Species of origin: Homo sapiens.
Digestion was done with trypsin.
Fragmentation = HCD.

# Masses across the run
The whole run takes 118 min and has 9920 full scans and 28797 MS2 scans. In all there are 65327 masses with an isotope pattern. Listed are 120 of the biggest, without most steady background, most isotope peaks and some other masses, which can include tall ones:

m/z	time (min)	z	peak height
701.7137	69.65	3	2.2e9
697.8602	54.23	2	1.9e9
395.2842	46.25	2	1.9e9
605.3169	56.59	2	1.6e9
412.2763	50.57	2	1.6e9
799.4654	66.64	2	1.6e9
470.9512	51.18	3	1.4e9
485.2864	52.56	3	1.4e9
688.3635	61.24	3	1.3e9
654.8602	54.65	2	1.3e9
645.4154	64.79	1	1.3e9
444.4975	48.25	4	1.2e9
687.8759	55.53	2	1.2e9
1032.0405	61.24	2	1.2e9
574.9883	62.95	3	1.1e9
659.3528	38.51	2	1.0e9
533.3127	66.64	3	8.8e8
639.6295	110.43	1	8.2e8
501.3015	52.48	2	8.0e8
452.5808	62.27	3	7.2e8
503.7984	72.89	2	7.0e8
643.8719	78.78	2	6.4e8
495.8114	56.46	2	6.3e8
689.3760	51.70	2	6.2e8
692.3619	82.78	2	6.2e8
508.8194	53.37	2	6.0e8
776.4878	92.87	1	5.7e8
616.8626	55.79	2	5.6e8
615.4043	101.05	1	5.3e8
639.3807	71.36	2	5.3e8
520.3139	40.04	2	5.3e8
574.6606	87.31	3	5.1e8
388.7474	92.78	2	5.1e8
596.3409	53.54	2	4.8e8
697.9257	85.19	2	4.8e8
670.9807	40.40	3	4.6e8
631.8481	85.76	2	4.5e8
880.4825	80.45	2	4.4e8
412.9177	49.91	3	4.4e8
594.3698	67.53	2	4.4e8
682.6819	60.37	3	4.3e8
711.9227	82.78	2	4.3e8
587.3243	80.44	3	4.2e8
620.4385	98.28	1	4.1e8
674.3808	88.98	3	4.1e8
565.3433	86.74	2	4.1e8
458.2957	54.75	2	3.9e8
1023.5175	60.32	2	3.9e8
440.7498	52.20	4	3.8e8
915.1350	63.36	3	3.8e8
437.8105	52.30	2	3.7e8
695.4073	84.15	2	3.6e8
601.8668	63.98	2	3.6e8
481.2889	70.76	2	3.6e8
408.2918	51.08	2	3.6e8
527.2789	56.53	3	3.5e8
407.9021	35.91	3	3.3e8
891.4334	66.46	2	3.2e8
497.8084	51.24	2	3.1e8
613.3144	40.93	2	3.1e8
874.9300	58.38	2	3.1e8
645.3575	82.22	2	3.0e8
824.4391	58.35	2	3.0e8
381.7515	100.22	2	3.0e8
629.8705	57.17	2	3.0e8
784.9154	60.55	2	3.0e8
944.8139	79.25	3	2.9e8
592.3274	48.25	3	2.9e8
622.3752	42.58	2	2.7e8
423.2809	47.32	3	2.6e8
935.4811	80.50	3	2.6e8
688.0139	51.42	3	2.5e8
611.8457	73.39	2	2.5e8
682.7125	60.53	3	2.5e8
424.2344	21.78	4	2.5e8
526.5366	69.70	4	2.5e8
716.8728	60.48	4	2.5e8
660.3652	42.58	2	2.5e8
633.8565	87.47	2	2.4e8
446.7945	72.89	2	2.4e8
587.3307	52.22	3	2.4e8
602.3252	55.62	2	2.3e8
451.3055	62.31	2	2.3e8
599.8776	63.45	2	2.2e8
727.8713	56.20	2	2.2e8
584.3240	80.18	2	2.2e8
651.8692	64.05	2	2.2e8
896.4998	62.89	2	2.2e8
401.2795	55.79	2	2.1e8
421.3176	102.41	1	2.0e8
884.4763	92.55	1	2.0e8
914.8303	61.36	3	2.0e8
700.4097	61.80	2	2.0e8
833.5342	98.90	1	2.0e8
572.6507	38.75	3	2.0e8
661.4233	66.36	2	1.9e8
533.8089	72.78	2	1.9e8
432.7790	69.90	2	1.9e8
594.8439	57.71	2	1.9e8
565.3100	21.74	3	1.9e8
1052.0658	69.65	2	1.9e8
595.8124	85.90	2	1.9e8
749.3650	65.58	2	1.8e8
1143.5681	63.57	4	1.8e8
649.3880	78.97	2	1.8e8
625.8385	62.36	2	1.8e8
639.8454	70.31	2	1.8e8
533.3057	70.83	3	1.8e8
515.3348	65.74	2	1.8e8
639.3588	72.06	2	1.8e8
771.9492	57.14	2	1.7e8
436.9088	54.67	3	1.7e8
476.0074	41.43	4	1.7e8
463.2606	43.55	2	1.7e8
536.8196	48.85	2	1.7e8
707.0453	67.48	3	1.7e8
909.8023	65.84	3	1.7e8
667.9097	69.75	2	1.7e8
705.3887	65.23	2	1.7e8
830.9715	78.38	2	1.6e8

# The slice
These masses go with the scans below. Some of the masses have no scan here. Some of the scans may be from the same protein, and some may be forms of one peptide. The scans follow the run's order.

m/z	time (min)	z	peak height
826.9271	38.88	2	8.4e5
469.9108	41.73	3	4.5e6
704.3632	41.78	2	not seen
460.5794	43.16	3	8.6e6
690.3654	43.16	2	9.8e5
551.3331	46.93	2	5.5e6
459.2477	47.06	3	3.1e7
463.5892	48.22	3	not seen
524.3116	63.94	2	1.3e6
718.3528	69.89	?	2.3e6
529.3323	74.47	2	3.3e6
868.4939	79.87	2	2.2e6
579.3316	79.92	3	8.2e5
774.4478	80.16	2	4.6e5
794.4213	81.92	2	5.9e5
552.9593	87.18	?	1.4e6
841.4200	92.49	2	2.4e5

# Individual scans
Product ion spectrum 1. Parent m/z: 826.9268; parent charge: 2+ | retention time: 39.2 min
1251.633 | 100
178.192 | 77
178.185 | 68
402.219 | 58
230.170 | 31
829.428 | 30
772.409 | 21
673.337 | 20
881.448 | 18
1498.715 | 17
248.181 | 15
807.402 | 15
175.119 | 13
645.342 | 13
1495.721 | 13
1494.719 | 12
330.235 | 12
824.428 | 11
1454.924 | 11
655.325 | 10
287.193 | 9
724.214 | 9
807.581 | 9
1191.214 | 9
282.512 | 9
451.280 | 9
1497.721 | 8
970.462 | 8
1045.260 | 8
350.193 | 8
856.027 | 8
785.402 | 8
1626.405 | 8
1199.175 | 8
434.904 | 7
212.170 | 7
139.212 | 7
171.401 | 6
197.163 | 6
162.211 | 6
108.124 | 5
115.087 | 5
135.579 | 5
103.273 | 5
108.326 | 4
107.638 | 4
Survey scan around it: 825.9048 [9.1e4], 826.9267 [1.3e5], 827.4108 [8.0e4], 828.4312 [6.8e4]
First choice: (tmt)-GDP(ox)GTVGPP(ox)GPVGER (confidence 35%)
Annotation:
175.119: y(1)
824.428: y(8)
881.448: y(9)
1251.633: y(13)
287.193: b(1)
402.219: b(2)
673.337: b(5)
772.409: b(6)
829.428: b(7)
807.402: y(8)-NH3
655.325: b(5)-H2O
645.342: a(5)
230.170: intact tag

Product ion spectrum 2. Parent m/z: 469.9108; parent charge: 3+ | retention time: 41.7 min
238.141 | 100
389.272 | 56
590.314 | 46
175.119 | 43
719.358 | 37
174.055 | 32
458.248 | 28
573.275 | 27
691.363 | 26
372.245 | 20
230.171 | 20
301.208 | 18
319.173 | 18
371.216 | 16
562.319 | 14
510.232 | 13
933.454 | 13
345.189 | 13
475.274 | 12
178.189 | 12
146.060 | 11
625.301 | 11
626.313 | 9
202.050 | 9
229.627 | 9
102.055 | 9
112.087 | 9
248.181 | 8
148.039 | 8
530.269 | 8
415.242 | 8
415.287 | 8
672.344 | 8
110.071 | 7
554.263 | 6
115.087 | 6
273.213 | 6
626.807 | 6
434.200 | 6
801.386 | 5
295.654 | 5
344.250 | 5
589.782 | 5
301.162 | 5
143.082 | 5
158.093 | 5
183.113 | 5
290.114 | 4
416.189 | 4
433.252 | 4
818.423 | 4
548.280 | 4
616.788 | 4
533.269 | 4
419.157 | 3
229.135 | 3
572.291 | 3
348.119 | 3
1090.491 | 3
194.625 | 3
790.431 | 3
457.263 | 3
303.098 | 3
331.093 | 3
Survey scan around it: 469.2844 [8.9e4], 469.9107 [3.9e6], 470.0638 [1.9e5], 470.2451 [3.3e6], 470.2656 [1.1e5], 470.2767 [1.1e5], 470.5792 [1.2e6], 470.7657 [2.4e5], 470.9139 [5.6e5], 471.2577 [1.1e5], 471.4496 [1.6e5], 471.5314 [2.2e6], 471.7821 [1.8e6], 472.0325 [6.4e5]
First choice: (tmt)-AAW(diox)EVDSGRR (confidence 90%)
Annotation:
175.119: y(1)
194.625: y(3)++
475.274: y(4)
238.141: y(4)++
295.654: y(5)++
345.189: y(6)++
554.263: y(9)++
301.208: b(1)
372.245: b(2)
590.314: b(3)
719.358: b(4)
818.423: b(5)
933.454: b(6)
158.093: y(1)-NH3
371.216: y(3)-NH3
457.263: y(4)-H2O
458.248: y(4)-NH3
229.135: y(4)-H2O++
229.627: y(4)-NH3++
572.291: y(5)-H2O
573.275: y(5)-NH3
672.344: y(6)-NH3
801.386: y(7)-NH3
510.232: y(8)-NH3++
1090.491: y(9)-NH3
273.213: a(1)
344.250: a(2)
562.319: a(3)
691.363: a(4)
790.431: a(5)
290.114: int. AW(diox)
301.162: int. SGR
348.119: int. W(diox)E
416.189: int. DSGR
419.157: int. AW(diox)E
102.055: immonium E
112.087: immonium R-NH3
230.171: intact tag

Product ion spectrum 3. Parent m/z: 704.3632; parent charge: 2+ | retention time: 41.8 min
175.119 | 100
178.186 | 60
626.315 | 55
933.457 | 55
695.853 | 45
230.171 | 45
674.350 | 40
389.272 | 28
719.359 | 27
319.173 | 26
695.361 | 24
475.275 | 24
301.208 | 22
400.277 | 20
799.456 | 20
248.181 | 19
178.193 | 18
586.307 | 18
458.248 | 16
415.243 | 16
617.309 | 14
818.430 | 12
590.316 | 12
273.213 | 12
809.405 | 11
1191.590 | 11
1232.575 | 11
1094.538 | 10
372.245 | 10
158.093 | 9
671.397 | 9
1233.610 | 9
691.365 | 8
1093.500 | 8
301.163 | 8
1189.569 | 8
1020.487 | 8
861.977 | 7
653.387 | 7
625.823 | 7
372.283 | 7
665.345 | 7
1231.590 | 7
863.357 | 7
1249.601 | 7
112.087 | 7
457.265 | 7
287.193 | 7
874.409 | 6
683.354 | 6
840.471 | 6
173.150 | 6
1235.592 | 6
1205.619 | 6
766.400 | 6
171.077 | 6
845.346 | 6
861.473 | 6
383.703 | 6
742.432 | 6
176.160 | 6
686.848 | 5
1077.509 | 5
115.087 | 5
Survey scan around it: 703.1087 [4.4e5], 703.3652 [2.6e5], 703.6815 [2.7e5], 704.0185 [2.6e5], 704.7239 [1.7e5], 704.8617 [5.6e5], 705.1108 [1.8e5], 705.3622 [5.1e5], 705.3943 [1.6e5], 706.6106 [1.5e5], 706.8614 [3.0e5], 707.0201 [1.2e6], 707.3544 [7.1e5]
Same neutral mass as scan 2, at another charge and at about the same time. Recurring here: that scan's b(1), b(2), b(3), b(4), b(5), b(6), y(1) and y(4).
First choice: (tmt)-AAW(diox)EVDSGRR (confidence 90%)
Annotation:
175.119: y(1)
475.275: y(4)
301.208: b(1)
372.245: b(2)
590.316: b(3)
719.359: b(4)
818.430: b(5)
933.457: b(6)
1020.487: b(7)
1077.509: b(8)
1233.610: b(9)
617.309: b(9)++
158.093: y(1)-NH3
457.265: y(4)-H2O
458.248: y(4)-NH3
273.213: a(1)
691.365: a(4)
1205.619: a(9)
695.361: precursor-H2O++
695.853: precursor-NH3++
301.163: int. SGR
112.087: immonium R-NH3
230.171: intact tag

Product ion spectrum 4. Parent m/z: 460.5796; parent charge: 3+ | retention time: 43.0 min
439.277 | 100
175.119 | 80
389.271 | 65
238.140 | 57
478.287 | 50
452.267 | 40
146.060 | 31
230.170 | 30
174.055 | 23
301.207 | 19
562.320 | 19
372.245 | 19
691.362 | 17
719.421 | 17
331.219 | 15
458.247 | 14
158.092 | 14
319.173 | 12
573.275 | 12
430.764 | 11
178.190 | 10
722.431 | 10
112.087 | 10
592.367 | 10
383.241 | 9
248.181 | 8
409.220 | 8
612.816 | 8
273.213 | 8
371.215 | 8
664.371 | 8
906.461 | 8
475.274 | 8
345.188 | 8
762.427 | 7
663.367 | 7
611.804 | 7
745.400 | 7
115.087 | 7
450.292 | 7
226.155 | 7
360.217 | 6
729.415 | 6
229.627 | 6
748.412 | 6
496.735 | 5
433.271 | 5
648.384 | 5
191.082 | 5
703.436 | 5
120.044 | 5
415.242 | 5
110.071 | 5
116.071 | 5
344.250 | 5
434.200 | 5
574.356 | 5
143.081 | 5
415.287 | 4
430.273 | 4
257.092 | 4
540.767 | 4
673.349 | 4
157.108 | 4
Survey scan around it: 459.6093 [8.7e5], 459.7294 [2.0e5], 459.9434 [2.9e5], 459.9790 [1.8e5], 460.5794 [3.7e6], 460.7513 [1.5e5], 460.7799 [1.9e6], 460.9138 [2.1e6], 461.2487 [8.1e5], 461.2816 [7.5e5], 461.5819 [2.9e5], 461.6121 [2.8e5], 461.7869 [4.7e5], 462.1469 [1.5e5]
Compared with scan 2, the neutral mass is about 27.99 Da lighter. Shared peaks include that scan's b(1), b(2), y(1), y(4), y(4)++ and y(6)++. Shifted by that mass: scan 2's b(3) to 562.320, b(4) to 691.362.
First choice: (tmt)-AAW(kyn)EVDSGRR (confidence 90%)
Annotation:
175.119: y(1)
331.219: y(2)
475.274: y(4)
238.140: y(4)++
345.188: y(6)++
301.207: b(1)
372.245: b(2)
562.320: b(3)
691.362: b(4)
157.108: y(1)-H2O
158.092: y(1)-NH3
371.215: y(3)-NH3
458.247: y(4)-NH3
229.627: y(4)-NH3++
573.275: y(5)-NH3
673.349: b(4)-H2O
273.213: a(1)
344.250: a(2)
663.367: a(4)
112.087: immonium R-NH3
230.170: intact tag

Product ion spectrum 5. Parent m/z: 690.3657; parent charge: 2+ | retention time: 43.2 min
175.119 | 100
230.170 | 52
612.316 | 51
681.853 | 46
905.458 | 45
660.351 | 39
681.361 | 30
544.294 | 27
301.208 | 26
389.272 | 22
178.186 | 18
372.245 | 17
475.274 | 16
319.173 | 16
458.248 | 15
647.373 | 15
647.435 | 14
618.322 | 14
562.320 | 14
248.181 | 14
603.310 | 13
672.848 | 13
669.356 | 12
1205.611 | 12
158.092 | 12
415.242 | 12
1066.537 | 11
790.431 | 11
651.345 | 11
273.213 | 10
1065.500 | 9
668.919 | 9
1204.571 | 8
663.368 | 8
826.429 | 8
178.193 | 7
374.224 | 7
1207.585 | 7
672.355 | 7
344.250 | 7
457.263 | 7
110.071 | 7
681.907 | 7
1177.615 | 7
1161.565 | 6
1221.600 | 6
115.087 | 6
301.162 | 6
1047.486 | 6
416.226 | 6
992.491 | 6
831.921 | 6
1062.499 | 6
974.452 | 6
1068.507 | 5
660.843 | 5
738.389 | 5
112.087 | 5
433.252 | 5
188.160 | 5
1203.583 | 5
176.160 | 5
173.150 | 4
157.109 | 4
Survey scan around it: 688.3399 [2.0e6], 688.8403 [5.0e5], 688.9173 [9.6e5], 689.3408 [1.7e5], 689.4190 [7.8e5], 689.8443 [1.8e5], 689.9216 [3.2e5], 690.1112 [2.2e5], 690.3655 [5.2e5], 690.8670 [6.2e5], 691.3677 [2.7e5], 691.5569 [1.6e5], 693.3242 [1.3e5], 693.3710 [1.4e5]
Same neutral mass as scan 4, in a different charge state and at about the same time. The peaks in common include that scan's b(1), b(2), b(3), y(1) and y(4).
First choice: (tmt)-AAW(kyn)EVDSGRR (confidence 90%)
Annotation:
175.119: y(1)
475.274: y(4)
301.208: b(1)
372.245: b(2)
562.320: b(3)
790.431: b(5)
905.458: b(6)
992.491: b(7)
1205.611: b(9)
603.310: b(9)++
157.109: y(1)-H2O
158.092: y(1)-NH3
457.263: y(4)-H2O
458.248: y(4)-NH3
1062.499: y(9)-NH3
273.213: a(1)
344.250: a(2)
1177.615: a(9)
681.361: precursor-H2O++
681.853: precursor-NH3++
301.162: int. SGR
112.087: immonium R-NH3
230.170: intact tag

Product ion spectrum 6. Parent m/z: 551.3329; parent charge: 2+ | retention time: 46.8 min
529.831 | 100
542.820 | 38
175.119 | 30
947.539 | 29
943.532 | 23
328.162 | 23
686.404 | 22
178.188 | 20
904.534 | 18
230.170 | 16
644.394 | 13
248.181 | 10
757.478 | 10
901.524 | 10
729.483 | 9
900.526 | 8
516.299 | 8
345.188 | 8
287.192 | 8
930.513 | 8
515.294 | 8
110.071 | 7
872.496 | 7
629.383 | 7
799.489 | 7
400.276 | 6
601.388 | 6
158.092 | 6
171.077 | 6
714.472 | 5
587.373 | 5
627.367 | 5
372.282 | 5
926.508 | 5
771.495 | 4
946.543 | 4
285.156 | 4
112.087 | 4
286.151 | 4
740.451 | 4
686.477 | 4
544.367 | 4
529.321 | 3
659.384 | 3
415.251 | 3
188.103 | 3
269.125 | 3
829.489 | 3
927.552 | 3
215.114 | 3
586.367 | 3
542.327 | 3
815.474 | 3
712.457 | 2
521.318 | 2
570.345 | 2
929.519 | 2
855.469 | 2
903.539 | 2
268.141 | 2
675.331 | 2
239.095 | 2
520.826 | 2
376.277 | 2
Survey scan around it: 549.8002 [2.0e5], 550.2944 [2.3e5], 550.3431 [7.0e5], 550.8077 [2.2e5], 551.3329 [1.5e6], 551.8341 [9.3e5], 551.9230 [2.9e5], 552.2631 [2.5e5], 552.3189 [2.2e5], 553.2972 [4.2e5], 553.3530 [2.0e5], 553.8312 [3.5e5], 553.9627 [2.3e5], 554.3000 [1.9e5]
First choice: (tmt)-GQTLGLQR (confidence 99%)
Annotation:
175.119: y(1)
586.367: y(5)
815.474: y(7)
287.192: b(1)
415.251: b(2)
516.299: b(3)
629.383: b(4)
686.404: b(5)
799.489: b(6)
927.552: b(7)
158.092: y(1)-NH3
286.151: y(2)-NH3
601.388: a(4)
771.495: a(6)
542.327: precursor-H2O++
542.820: precursor-NH3++
112.087: immonium R-NH3
230.170: intact tag

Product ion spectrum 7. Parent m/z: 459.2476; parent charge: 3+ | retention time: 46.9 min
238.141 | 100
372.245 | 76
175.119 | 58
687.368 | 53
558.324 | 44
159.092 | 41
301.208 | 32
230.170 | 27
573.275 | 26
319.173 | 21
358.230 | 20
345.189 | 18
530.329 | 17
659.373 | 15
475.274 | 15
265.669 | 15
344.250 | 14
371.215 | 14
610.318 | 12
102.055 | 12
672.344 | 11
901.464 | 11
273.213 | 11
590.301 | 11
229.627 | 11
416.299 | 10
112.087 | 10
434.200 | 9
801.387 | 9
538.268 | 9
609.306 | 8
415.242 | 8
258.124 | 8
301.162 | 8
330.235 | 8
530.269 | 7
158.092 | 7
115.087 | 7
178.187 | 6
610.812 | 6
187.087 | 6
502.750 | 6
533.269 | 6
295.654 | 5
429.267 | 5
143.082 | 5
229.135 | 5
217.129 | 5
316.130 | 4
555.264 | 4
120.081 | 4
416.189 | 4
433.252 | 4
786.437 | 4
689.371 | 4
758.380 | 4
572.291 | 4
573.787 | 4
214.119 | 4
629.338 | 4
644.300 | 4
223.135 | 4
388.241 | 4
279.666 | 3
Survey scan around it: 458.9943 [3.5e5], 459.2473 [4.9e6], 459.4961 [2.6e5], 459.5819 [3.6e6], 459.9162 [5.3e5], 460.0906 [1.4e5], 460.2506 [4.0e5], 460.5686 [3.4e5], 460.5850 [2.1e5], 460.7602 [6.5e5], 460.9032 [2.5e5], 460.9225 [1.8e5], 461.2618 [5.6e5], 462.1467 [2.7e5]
Relative to scan 5, this peptide measures about 4.00 Da lighter. Recurring here: scan 5's b(1), b(2), y(1) and y(4). Shifted by that mass: that scan's b(3) to 558.324, b(5) to 786.437, b(6) to 901.464.
First choice: (tmt)-AAWEVDSGRR (confidence 99%)
Annotation:
175.119: y(1)
388.241: y(3)
475.274: y(4)
238.141: y(4)++
590.301: y(5)
295.654: y(5)++
689.371: y(6)
345.189: y(6)++
502.750: y(8)++
538.268: y(9)++
301.208: b(1)
372.245: b(2)
558.324: b(3)
687.368: b(4)
786.437: b(5)
901.464: b(6)
158.092: y(1)-NH3
371.215: y(3)-NH3
229.135: y(4)-H2O++
229.627: y(4)-NH3++
572.291: y(5)-H2O
573.275: y(5)-NH3
672.344: y(6)-NH3
801.387: y(7)-NH3
273.213: a(1)
344.250: a(2)
530.329: a(3)
659.373: a(4)
258.124: int. AW
301.162: int. SGR
316.130: int. WE
416.189: int. DSGR
102.055: immonium E
112.087: immonium R-NH3
159.092: immonium W
230.170: intact tag

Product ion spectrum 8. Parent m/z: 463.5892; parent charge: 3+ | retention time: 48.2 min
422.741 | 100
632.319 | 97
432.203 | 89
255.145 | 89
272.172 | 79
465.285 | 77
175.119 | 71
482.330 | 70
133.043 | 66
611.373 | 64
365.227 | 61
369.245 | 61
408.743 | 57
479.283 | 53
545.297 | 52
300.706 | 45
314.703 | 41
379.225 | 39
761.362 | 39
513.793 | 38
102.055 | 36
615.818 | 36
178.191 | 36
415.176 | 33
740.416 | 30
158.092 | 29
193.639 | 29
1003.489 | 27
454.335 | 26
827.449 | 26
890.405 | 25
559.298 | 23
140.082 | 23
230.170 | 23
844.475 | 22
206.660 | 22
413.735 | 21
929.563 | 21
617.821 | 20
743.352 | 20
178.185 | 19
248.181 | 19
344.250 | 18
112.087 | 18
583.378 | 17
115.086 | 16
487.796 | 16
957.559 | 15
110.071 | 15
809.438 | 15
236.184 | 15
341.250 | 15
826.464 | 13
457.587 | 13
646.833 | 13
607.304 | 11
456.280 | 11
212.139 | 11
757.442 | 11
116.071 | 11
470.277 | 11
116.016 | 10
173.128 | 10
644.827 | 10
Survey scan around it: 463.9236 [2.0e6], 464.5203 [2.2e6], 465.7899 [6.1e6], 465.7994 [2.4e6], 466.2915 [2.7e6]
First choice: (tmt)-RLEESLC(cam)PR (confidence 99%)
Annotation:
175.119: y(1)
272.172: y(2)
432.203: y(3)
632.319: y(5)
761.362: y(6)
890.405: y(7)
1003.489: y(8)
193.639: b(1)++
314.703: b(3)++
757.442: b(4)
379.225: b(4)++
844.475: b(5)
422.741: b(5)++
957.559: b(6)
479.283: b(6)++
559.298: b(7)++
158.092: y(1)-NH3
255.145: y(2)-NH3
415.176: y(3)-NH3
743.352: y(6)-H2O
482.330: b(2)-NH3
611.373: b(3)-NH3
740.416: b(4)-NH3
826.464: b(5)-H2O
827.449: b(5)-NH3
413.735: b(5)-H2O++
470.277: b(6)-H2O++
929.563: a(6)
457.587: precursor-H2O+++
102.055: immonium E
112.087: immonium R-NH3
133.043: immonium C(cam)
230.170: intact tag

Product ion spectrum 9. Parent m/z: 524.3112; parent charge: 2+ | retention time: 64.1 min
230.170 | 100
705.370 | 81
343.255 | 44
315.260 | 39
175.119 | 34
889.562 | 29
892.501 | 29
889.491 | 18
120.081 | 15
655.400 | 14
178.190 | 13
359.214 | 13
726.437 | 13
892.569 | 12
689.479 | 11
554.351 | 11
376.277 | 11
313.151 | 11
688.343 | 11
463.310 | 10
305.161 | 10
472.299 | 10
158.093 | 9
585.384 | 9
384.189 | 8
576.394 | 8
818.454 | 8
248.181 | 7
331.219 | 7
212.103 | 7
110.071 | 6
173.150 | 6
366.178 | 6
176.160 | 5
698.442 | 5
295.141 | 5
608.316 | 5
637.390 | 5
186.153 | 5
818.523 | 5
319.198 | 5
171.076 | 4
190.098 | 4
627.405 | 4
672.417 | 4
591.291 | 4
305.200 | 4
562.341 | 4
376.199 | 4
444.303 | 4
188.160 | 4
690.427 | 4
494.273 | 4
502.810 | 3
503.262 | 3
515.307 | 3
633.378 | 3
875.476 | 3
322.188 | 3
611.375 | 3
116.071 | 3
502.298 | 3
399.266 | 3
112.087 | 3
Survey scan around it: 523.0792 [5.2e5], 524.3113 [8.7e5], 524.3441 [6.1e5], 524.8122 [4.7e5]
First choice: (tmt)-IPNTAFR (confidence 99%)
Annotation:
175.119: y(1)
322.188: y(2)
494.273: y(4)
608.316: y(5)
705.370: y(6)
343.255: b(1)
554.351: b(3)
655.400: b(4)
726.437: b(5)
158.093: y(1)-NH3
305.161: y(2)-NH3
376.199: y(3)-NH3
591.291: y(5)-NH3
688.343: y(6)-NH3
637.390: b(4)-H2O
315.260: a(1)
627.405: a(4)
698.442: a(5)
515.307: precursor-H2O++
212.103: int. PN
295.141: int. PNT-H2O
313.151: int. PNT
384.189: int. PNTA
112.087: immonium R-NH3
120.081: immonium F
230.170: intact tag

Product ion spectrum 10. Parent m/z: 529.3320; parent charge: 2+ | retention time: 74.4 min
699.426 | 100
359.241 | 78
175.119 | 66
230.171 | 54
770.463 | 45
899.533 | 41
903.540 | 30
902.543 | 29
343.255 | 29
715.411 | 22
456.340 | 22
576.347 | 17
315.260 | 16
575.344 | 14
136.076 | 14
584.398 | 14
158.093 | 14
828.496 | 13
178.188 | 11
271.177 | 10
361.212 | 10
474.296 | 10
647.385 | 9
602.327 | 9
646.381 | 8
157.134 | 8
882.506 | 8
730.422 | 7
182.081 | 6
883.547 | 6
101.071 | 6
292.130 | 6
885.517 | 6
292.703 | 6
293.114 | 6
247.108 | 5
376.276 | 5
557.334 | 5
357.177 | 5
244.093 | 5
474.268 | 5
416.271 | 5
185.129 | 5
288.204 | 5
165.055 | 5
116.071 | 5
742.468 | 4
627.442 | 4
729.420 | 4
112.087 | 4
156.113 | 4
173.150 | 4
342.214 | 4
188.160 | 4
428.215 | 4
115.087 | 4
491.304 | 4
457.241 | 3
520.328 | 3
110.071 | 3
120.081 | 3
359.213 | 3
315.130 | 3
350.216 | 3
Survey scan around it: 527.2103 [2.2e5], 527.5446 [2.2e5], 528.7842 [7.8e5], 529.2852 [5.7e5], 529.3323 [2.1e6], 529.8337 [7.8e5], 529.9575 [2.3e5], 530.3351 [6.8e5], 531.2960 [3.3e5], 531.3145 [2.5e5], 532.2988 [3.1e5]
First choice: (tmt)-LLQDAIR (confidence 95%); else (tmt)-LLQDALR (confidence 5%)
Mass alone cannot separate the I and L versions.
Annotation (top candidate):
175.119: y(1)
288.204: y(2)
359.241: y(3)
474.268: y(4)
602.327: y(5)
715.411: y(6)
343.255: b(1)
456.340: b(2)
584.398: b(3)
699.426: b(4)
770.463: b(5)
883.547: b(6)
158.093: y(1)-NH3
271.177: y(2)-NH3
342.214: y(3)-NH3
457.241: y(4)-NH3
315.260: a(1)
742.468: a(5)
520.328: precursor-H2O++
157.134: int. AI-CO
185.129: int. AI
244.093: int. QD
315.130: int. QDA
357.177: int. LQD
428.215: int. LQDA
101.071: immonium Q
112.087: immonium R-NH3
230.171: intact tag

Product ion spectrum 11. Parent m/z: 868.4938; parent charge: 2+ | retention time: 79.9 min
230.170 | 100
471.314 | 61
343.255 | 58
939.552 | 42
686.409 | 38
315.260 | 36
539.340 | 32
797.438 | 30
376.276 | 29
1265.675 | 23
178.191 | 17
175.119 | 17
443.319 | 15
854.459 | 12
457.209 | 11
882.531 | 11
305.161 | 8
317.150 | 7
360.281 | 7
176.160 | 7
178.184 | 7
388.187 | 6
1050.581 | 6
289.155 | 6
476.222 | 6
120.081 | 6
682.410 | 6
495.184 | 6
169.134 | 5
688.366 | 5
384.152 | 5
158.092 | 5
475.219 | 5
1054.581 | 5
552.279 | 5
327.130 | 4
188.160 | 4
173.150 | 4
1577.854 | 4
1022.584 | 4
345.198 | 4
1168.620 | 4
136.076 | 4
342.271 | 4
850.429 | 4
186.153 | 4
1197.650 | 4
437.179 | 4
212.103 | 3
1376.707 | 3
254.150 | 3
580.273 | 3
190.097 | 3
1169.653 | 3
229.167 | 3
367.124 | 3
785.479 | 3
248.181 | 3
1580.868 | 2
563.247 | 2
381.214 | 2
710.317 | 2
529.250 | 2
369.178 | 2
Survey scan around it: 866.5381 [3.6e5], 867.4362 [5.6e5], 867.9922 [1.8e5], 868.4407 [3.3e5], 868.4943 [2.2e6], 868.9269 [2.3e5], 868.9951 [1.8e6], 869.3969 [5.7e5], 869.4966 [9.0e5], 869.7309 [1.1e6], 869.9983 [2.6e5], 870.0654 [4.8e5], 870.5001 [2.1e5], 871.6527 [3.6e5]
First choice: (tmt)-IQPNDGPVFYK(tmt) (confidence 99%)
Annotation:
376.276: y(1)
539.340: y(2)
686.409: y(3)
785.479: y(4)
882.531: y(5)
939.552: y(6)
1054.581: y(7)
1168.620: y(8)
1265.675: y(9)
343.255: b(1)
471.314: b(2)
682.410: b(4)
797.438: b(5)
854.459: b(6)
1050.581: b(8)
1197.650: b(9)
1376.707: y(10)-NH3
688.366: y(10)-H2O++
315.260: a(1)
443.319: a(2)
1022.584: a(8)
1169.653: a(9)
212.103: int. PN
254.150: int. GPV
327.130: int. PND
369.178: int. DGPV
384.152: int. PNDG
580.273: int. PNDGPV
120.081: immonium F
136.076: immonium Y
230.170: intact tag

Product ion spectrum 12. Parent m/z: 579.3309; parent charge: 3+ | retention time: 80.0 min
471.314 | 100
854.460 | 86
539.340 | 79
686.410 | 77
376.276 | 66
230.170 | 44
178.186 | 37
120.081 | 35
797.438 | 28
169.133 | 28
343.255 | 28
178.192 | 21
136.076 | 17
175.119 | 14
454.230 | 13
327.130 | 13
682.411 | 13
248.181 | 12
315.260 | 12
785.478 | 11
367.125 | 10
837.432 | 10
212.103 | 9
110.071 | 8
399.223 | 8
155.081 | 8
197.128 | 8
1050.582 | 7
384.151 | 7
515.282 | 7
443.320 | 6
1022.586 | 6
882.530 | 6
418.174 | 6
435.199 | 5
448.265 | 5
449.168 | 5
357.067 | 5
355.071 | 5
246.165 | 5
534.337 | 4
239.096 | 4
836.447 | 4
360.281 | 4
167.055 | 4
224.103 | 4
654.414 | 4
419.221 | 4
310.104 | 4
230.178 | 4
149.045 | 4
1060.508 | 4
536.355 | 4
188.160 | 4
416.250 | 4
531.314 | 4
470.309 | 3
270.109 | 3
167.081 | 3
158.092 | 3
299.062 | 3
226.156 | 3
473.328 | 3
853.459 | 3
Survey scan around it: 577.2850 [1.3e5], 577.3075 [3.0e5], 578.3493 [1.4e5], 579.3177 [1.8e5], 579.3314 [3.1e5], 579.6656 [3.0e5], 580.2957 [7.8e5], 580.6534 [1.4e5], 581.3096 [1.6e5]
Same neutral mass as scan 11, at another charge and at about the same time. Recurring here: that scan's b(5), b(6), b(8), y(1), y(2), y(3), y(4) and y(5).
First choice: (tmt)-IQPNDGPVFYK(tmt) (confidence 99%)
Annotation:
376.276: y(1)
539.340: y(2)
686.410: y(3)
785.478: y(4)
882.530: y(5)
343.255: b(1)
471.314: b(2)
682.411: b(4)
797.438: b(5)
854.460: b(6)
1050.582: b(8)
836.447: b(6)-H2O
837.432: b(6)-NH3
315.260: a(1)
443.320: a(2)
654.414: a(4)
1022.586: a(8)
155.081: int. GP
169.133: int. PV-CO
197.128: int. PV
212.103: int. PN
270.109: int. DGP
327.130: int. PND
384.151: int. PNDG
120.081: immonium F
136.076: immonium Y
230.170: intact tag

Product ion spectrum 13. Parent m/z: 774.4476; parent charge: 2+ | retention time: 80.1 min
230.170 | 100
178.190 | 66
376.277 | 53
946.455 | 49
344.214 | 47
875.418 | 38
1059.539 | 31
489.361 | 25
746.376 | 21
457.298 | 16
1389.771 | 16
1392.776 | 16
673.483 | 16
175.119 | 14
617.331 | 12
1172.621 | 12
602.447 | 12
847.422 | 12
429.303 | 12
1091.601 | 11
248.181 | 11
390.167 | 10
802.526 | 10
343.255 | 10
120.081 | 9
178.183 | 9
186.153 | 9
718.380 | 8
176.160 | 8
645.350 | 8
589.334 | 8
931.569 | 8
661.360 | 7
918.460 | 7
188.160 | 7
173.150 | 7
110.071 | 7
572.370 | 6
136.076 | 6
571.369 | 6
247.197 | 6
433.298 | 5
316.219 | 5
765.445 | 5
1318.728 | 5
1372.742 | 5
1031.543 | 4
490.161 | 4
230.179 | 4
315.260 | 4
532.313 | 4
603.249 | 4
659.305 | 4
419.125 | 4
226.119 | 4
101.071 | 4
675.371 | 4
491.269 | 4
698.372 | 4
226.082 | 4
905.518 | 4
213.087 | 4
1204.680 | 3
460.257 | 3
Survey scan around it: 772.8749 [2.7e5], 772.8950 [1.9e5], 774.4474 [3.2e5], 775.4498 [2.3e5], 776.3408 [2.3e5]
First choice: (tmt)-NLC(cam)EEALLK(tmt) (confidence 99%)
Annotation:
376.277: y(1)
489.361: y(2)
602.447: y(3)
673.483: y(4)
802.526: y(5)
931.569: y(6)
1091.601: y(7)
1204.680: y(8)
344.214: b(1)
457.298: b(2)
617.331: b(3)
746.376: b(4)
875.418: b(5)
946.455: b(6)
1059.539: b(7)
1172.621: b(8)
316.219: a(1)
429.303: a(2)
589.334: a(3)
718.380: a(4)
847.422: a(5)
918.460: a(6)
1031.543: a(7)
765.445: precursor-H2O++
419.125: int. C(cam)EE
490.161: int. C(cam)EEA
230.170: intact tag

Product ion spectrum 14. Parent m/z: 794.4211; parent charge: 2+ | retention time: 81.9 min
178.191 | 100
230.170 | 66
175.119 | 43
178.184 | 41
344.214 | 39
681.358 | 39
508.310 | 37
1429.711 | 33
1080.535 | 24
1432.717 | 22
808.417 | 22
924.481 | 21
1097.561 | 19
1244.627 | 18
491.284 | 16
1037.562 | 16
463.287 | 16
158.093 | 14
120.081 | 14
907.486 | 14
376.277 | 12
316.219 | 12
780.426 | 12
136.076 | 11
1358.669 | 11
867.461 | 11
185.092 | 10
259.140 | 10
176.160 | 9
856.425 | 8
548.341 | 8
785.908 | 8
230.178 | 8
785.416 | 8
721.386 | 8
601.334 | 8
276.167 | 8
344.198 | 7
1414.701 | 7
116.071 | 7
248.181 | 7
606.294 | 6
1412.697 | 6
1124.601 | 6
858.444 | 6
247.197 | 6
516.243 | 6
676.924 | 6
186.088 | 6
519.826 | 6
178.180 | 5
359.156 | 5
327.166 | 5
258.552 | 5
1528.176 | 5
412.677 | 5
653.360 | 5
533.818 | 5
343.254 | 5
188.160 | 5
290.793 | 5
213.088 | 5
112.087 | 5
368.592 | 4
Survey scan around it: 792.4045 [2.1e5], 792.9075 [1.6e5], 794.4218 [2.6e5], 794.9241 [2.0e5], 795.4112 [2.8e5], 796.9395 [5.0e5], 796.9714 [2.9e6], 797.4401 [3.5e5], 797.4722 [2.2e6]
First choice: (tmt)-NFW(kyn)VSGLSSTTR (confidence 90%)
Annotation:
175.119: y(1)
276.167: y(2)
721.386: y(7)
808.417: y(8)
907.486: y(9)
1097.561: y(10)
1244.627: y(11)
344.214: b(1)
491.284: b(2)
681.358: b(3)
780.426: b(4)
867.461: b(5)
924.481: b(6)
1037.562: b(7)
1124.601: b(8)
158.093: y(1)-NH3
259.140: y(2)-NH3
1080.535: y(10)-NH3
316.219: a(1)
463.287: a(2)
653.360: a(3)
785.416: precursor-H2O++
785.908: precursor-NH3++
112.087: immonium R-NH3
120.081: immonium F
230.170: intact tag

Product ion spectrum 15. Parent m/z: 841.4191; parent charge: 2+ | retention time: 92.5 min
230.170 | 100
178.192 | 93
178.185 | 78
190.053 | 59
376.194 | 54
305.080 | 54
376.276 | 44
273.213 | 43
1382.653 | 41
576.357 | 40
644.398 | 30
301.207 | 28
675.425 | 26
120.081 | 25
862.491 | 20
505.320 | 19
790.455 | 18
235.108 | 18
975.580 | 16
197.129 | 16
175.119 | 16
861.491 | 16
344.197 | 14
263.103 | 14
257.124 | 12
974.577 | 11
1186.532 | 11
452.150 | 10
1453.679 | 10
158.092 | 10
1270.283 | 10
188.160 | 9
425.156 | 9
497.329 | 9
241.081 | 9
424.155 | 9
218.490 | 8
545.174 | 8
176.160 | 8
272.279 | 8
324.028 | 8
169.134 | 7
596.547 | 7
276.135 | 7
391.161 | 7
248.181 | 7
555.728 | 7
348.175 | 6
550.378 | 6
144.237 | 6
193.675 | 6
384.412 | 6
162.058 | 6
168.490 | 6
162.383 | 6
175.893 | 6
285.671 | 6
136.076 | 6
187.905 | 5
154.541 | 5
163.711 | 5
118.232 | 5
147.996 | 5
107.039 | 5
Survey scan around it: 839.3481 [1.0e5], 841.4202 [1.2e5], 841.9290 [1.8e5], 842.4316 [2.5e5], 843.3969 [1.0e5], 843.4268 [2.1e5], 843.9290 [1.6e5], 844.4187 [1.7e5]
First choice: (ac)-M(ox)DFQQLADVAEK(tmt) (confidence 99%)
Annotation:
376.276: y(1)
505.320: y(2)
576.357: y(3)
675.425: y(4)
790.455: y(5)
861.491: y(6)
974.577: y(7)
190.053: b(1)
305.080: b(2)
452.150: b(3)
241.081: b(2)-CH4SO
162.058: a(1)
424.155: a(3)
391.161: int. DFQ
120.081: immonium F
230.170: intact tag
Probable second peptide in the scan: (tmt)-APVFLQFC(cam)DSGGR (2+), giving y(1) 175.119, y(4) 376.194, b(3) 497.329, b(4) 644.398, y(10) 1186.532, y(12) 1382.653

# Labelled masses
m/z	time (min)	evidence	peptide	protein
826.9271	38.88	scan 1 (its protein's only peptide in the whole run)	(tmt)-GDP(ox)GTVGPP(ox)GPVGER (only a guess)	COL5A2, if the peptide is right (rests on one peptide)
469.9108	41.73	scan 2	(tmt)-AAW(diox)EVDSGRR	ACADM
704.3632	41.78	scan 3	(tmt)-AAW(diox)EVDSGRR	ACADM
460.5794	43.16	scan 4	(tmt)-AAW(kyn)EVDSGRR	ACADM
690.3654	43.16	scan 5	(tmt)-AAW(kyn)EVDSGRR	ACADM
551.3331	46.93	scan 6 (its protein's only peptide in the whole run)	(tmt)-GQTLGLQR	LRRN4 (rests on one peptide)
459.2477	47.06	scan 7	(tmt)-AAWEVDSGRR	ACADM
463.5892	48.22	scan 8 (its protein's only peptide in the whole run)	(tmt)-RLEESLC(cam)PR	TRIM47 (rests on one peptide)
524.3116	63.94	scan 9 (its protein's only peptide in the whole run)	(tmt)-IPNTAFR	NAT8L (rests on one peptide)
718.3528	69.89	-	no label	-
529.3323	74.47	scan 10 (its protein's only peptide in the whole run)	(tmt)-LLQDAIR	ARHGEF2 (or a close relative) (rests on one peptide)
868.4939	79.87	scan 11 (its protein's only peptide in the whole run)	(tmt)-IQPNDGPVFYK(tmt)	CNRIP1 (rests on one peptide)
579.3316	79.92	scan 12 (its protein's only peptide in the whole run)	(tmt)-IQPNDGPVFYK(tmt)	CNRIP1 (rests on one peptide)
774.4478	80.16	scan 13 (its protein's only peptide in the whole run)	(tmt)-NLC(cam)EEALLK(tmt)	ARMC1 (rests on one peptide)
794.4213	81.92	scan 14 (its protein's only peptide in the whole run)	(tmt)-NFW(kyn)VSGLSSTTR	SAFB (rests on one peptide)
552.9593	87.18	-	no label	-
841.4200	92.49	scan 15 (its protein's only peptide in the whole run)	(ac)-M(ox)DFQQLADVAEK(tmt)	MTURN (rests on one peptide)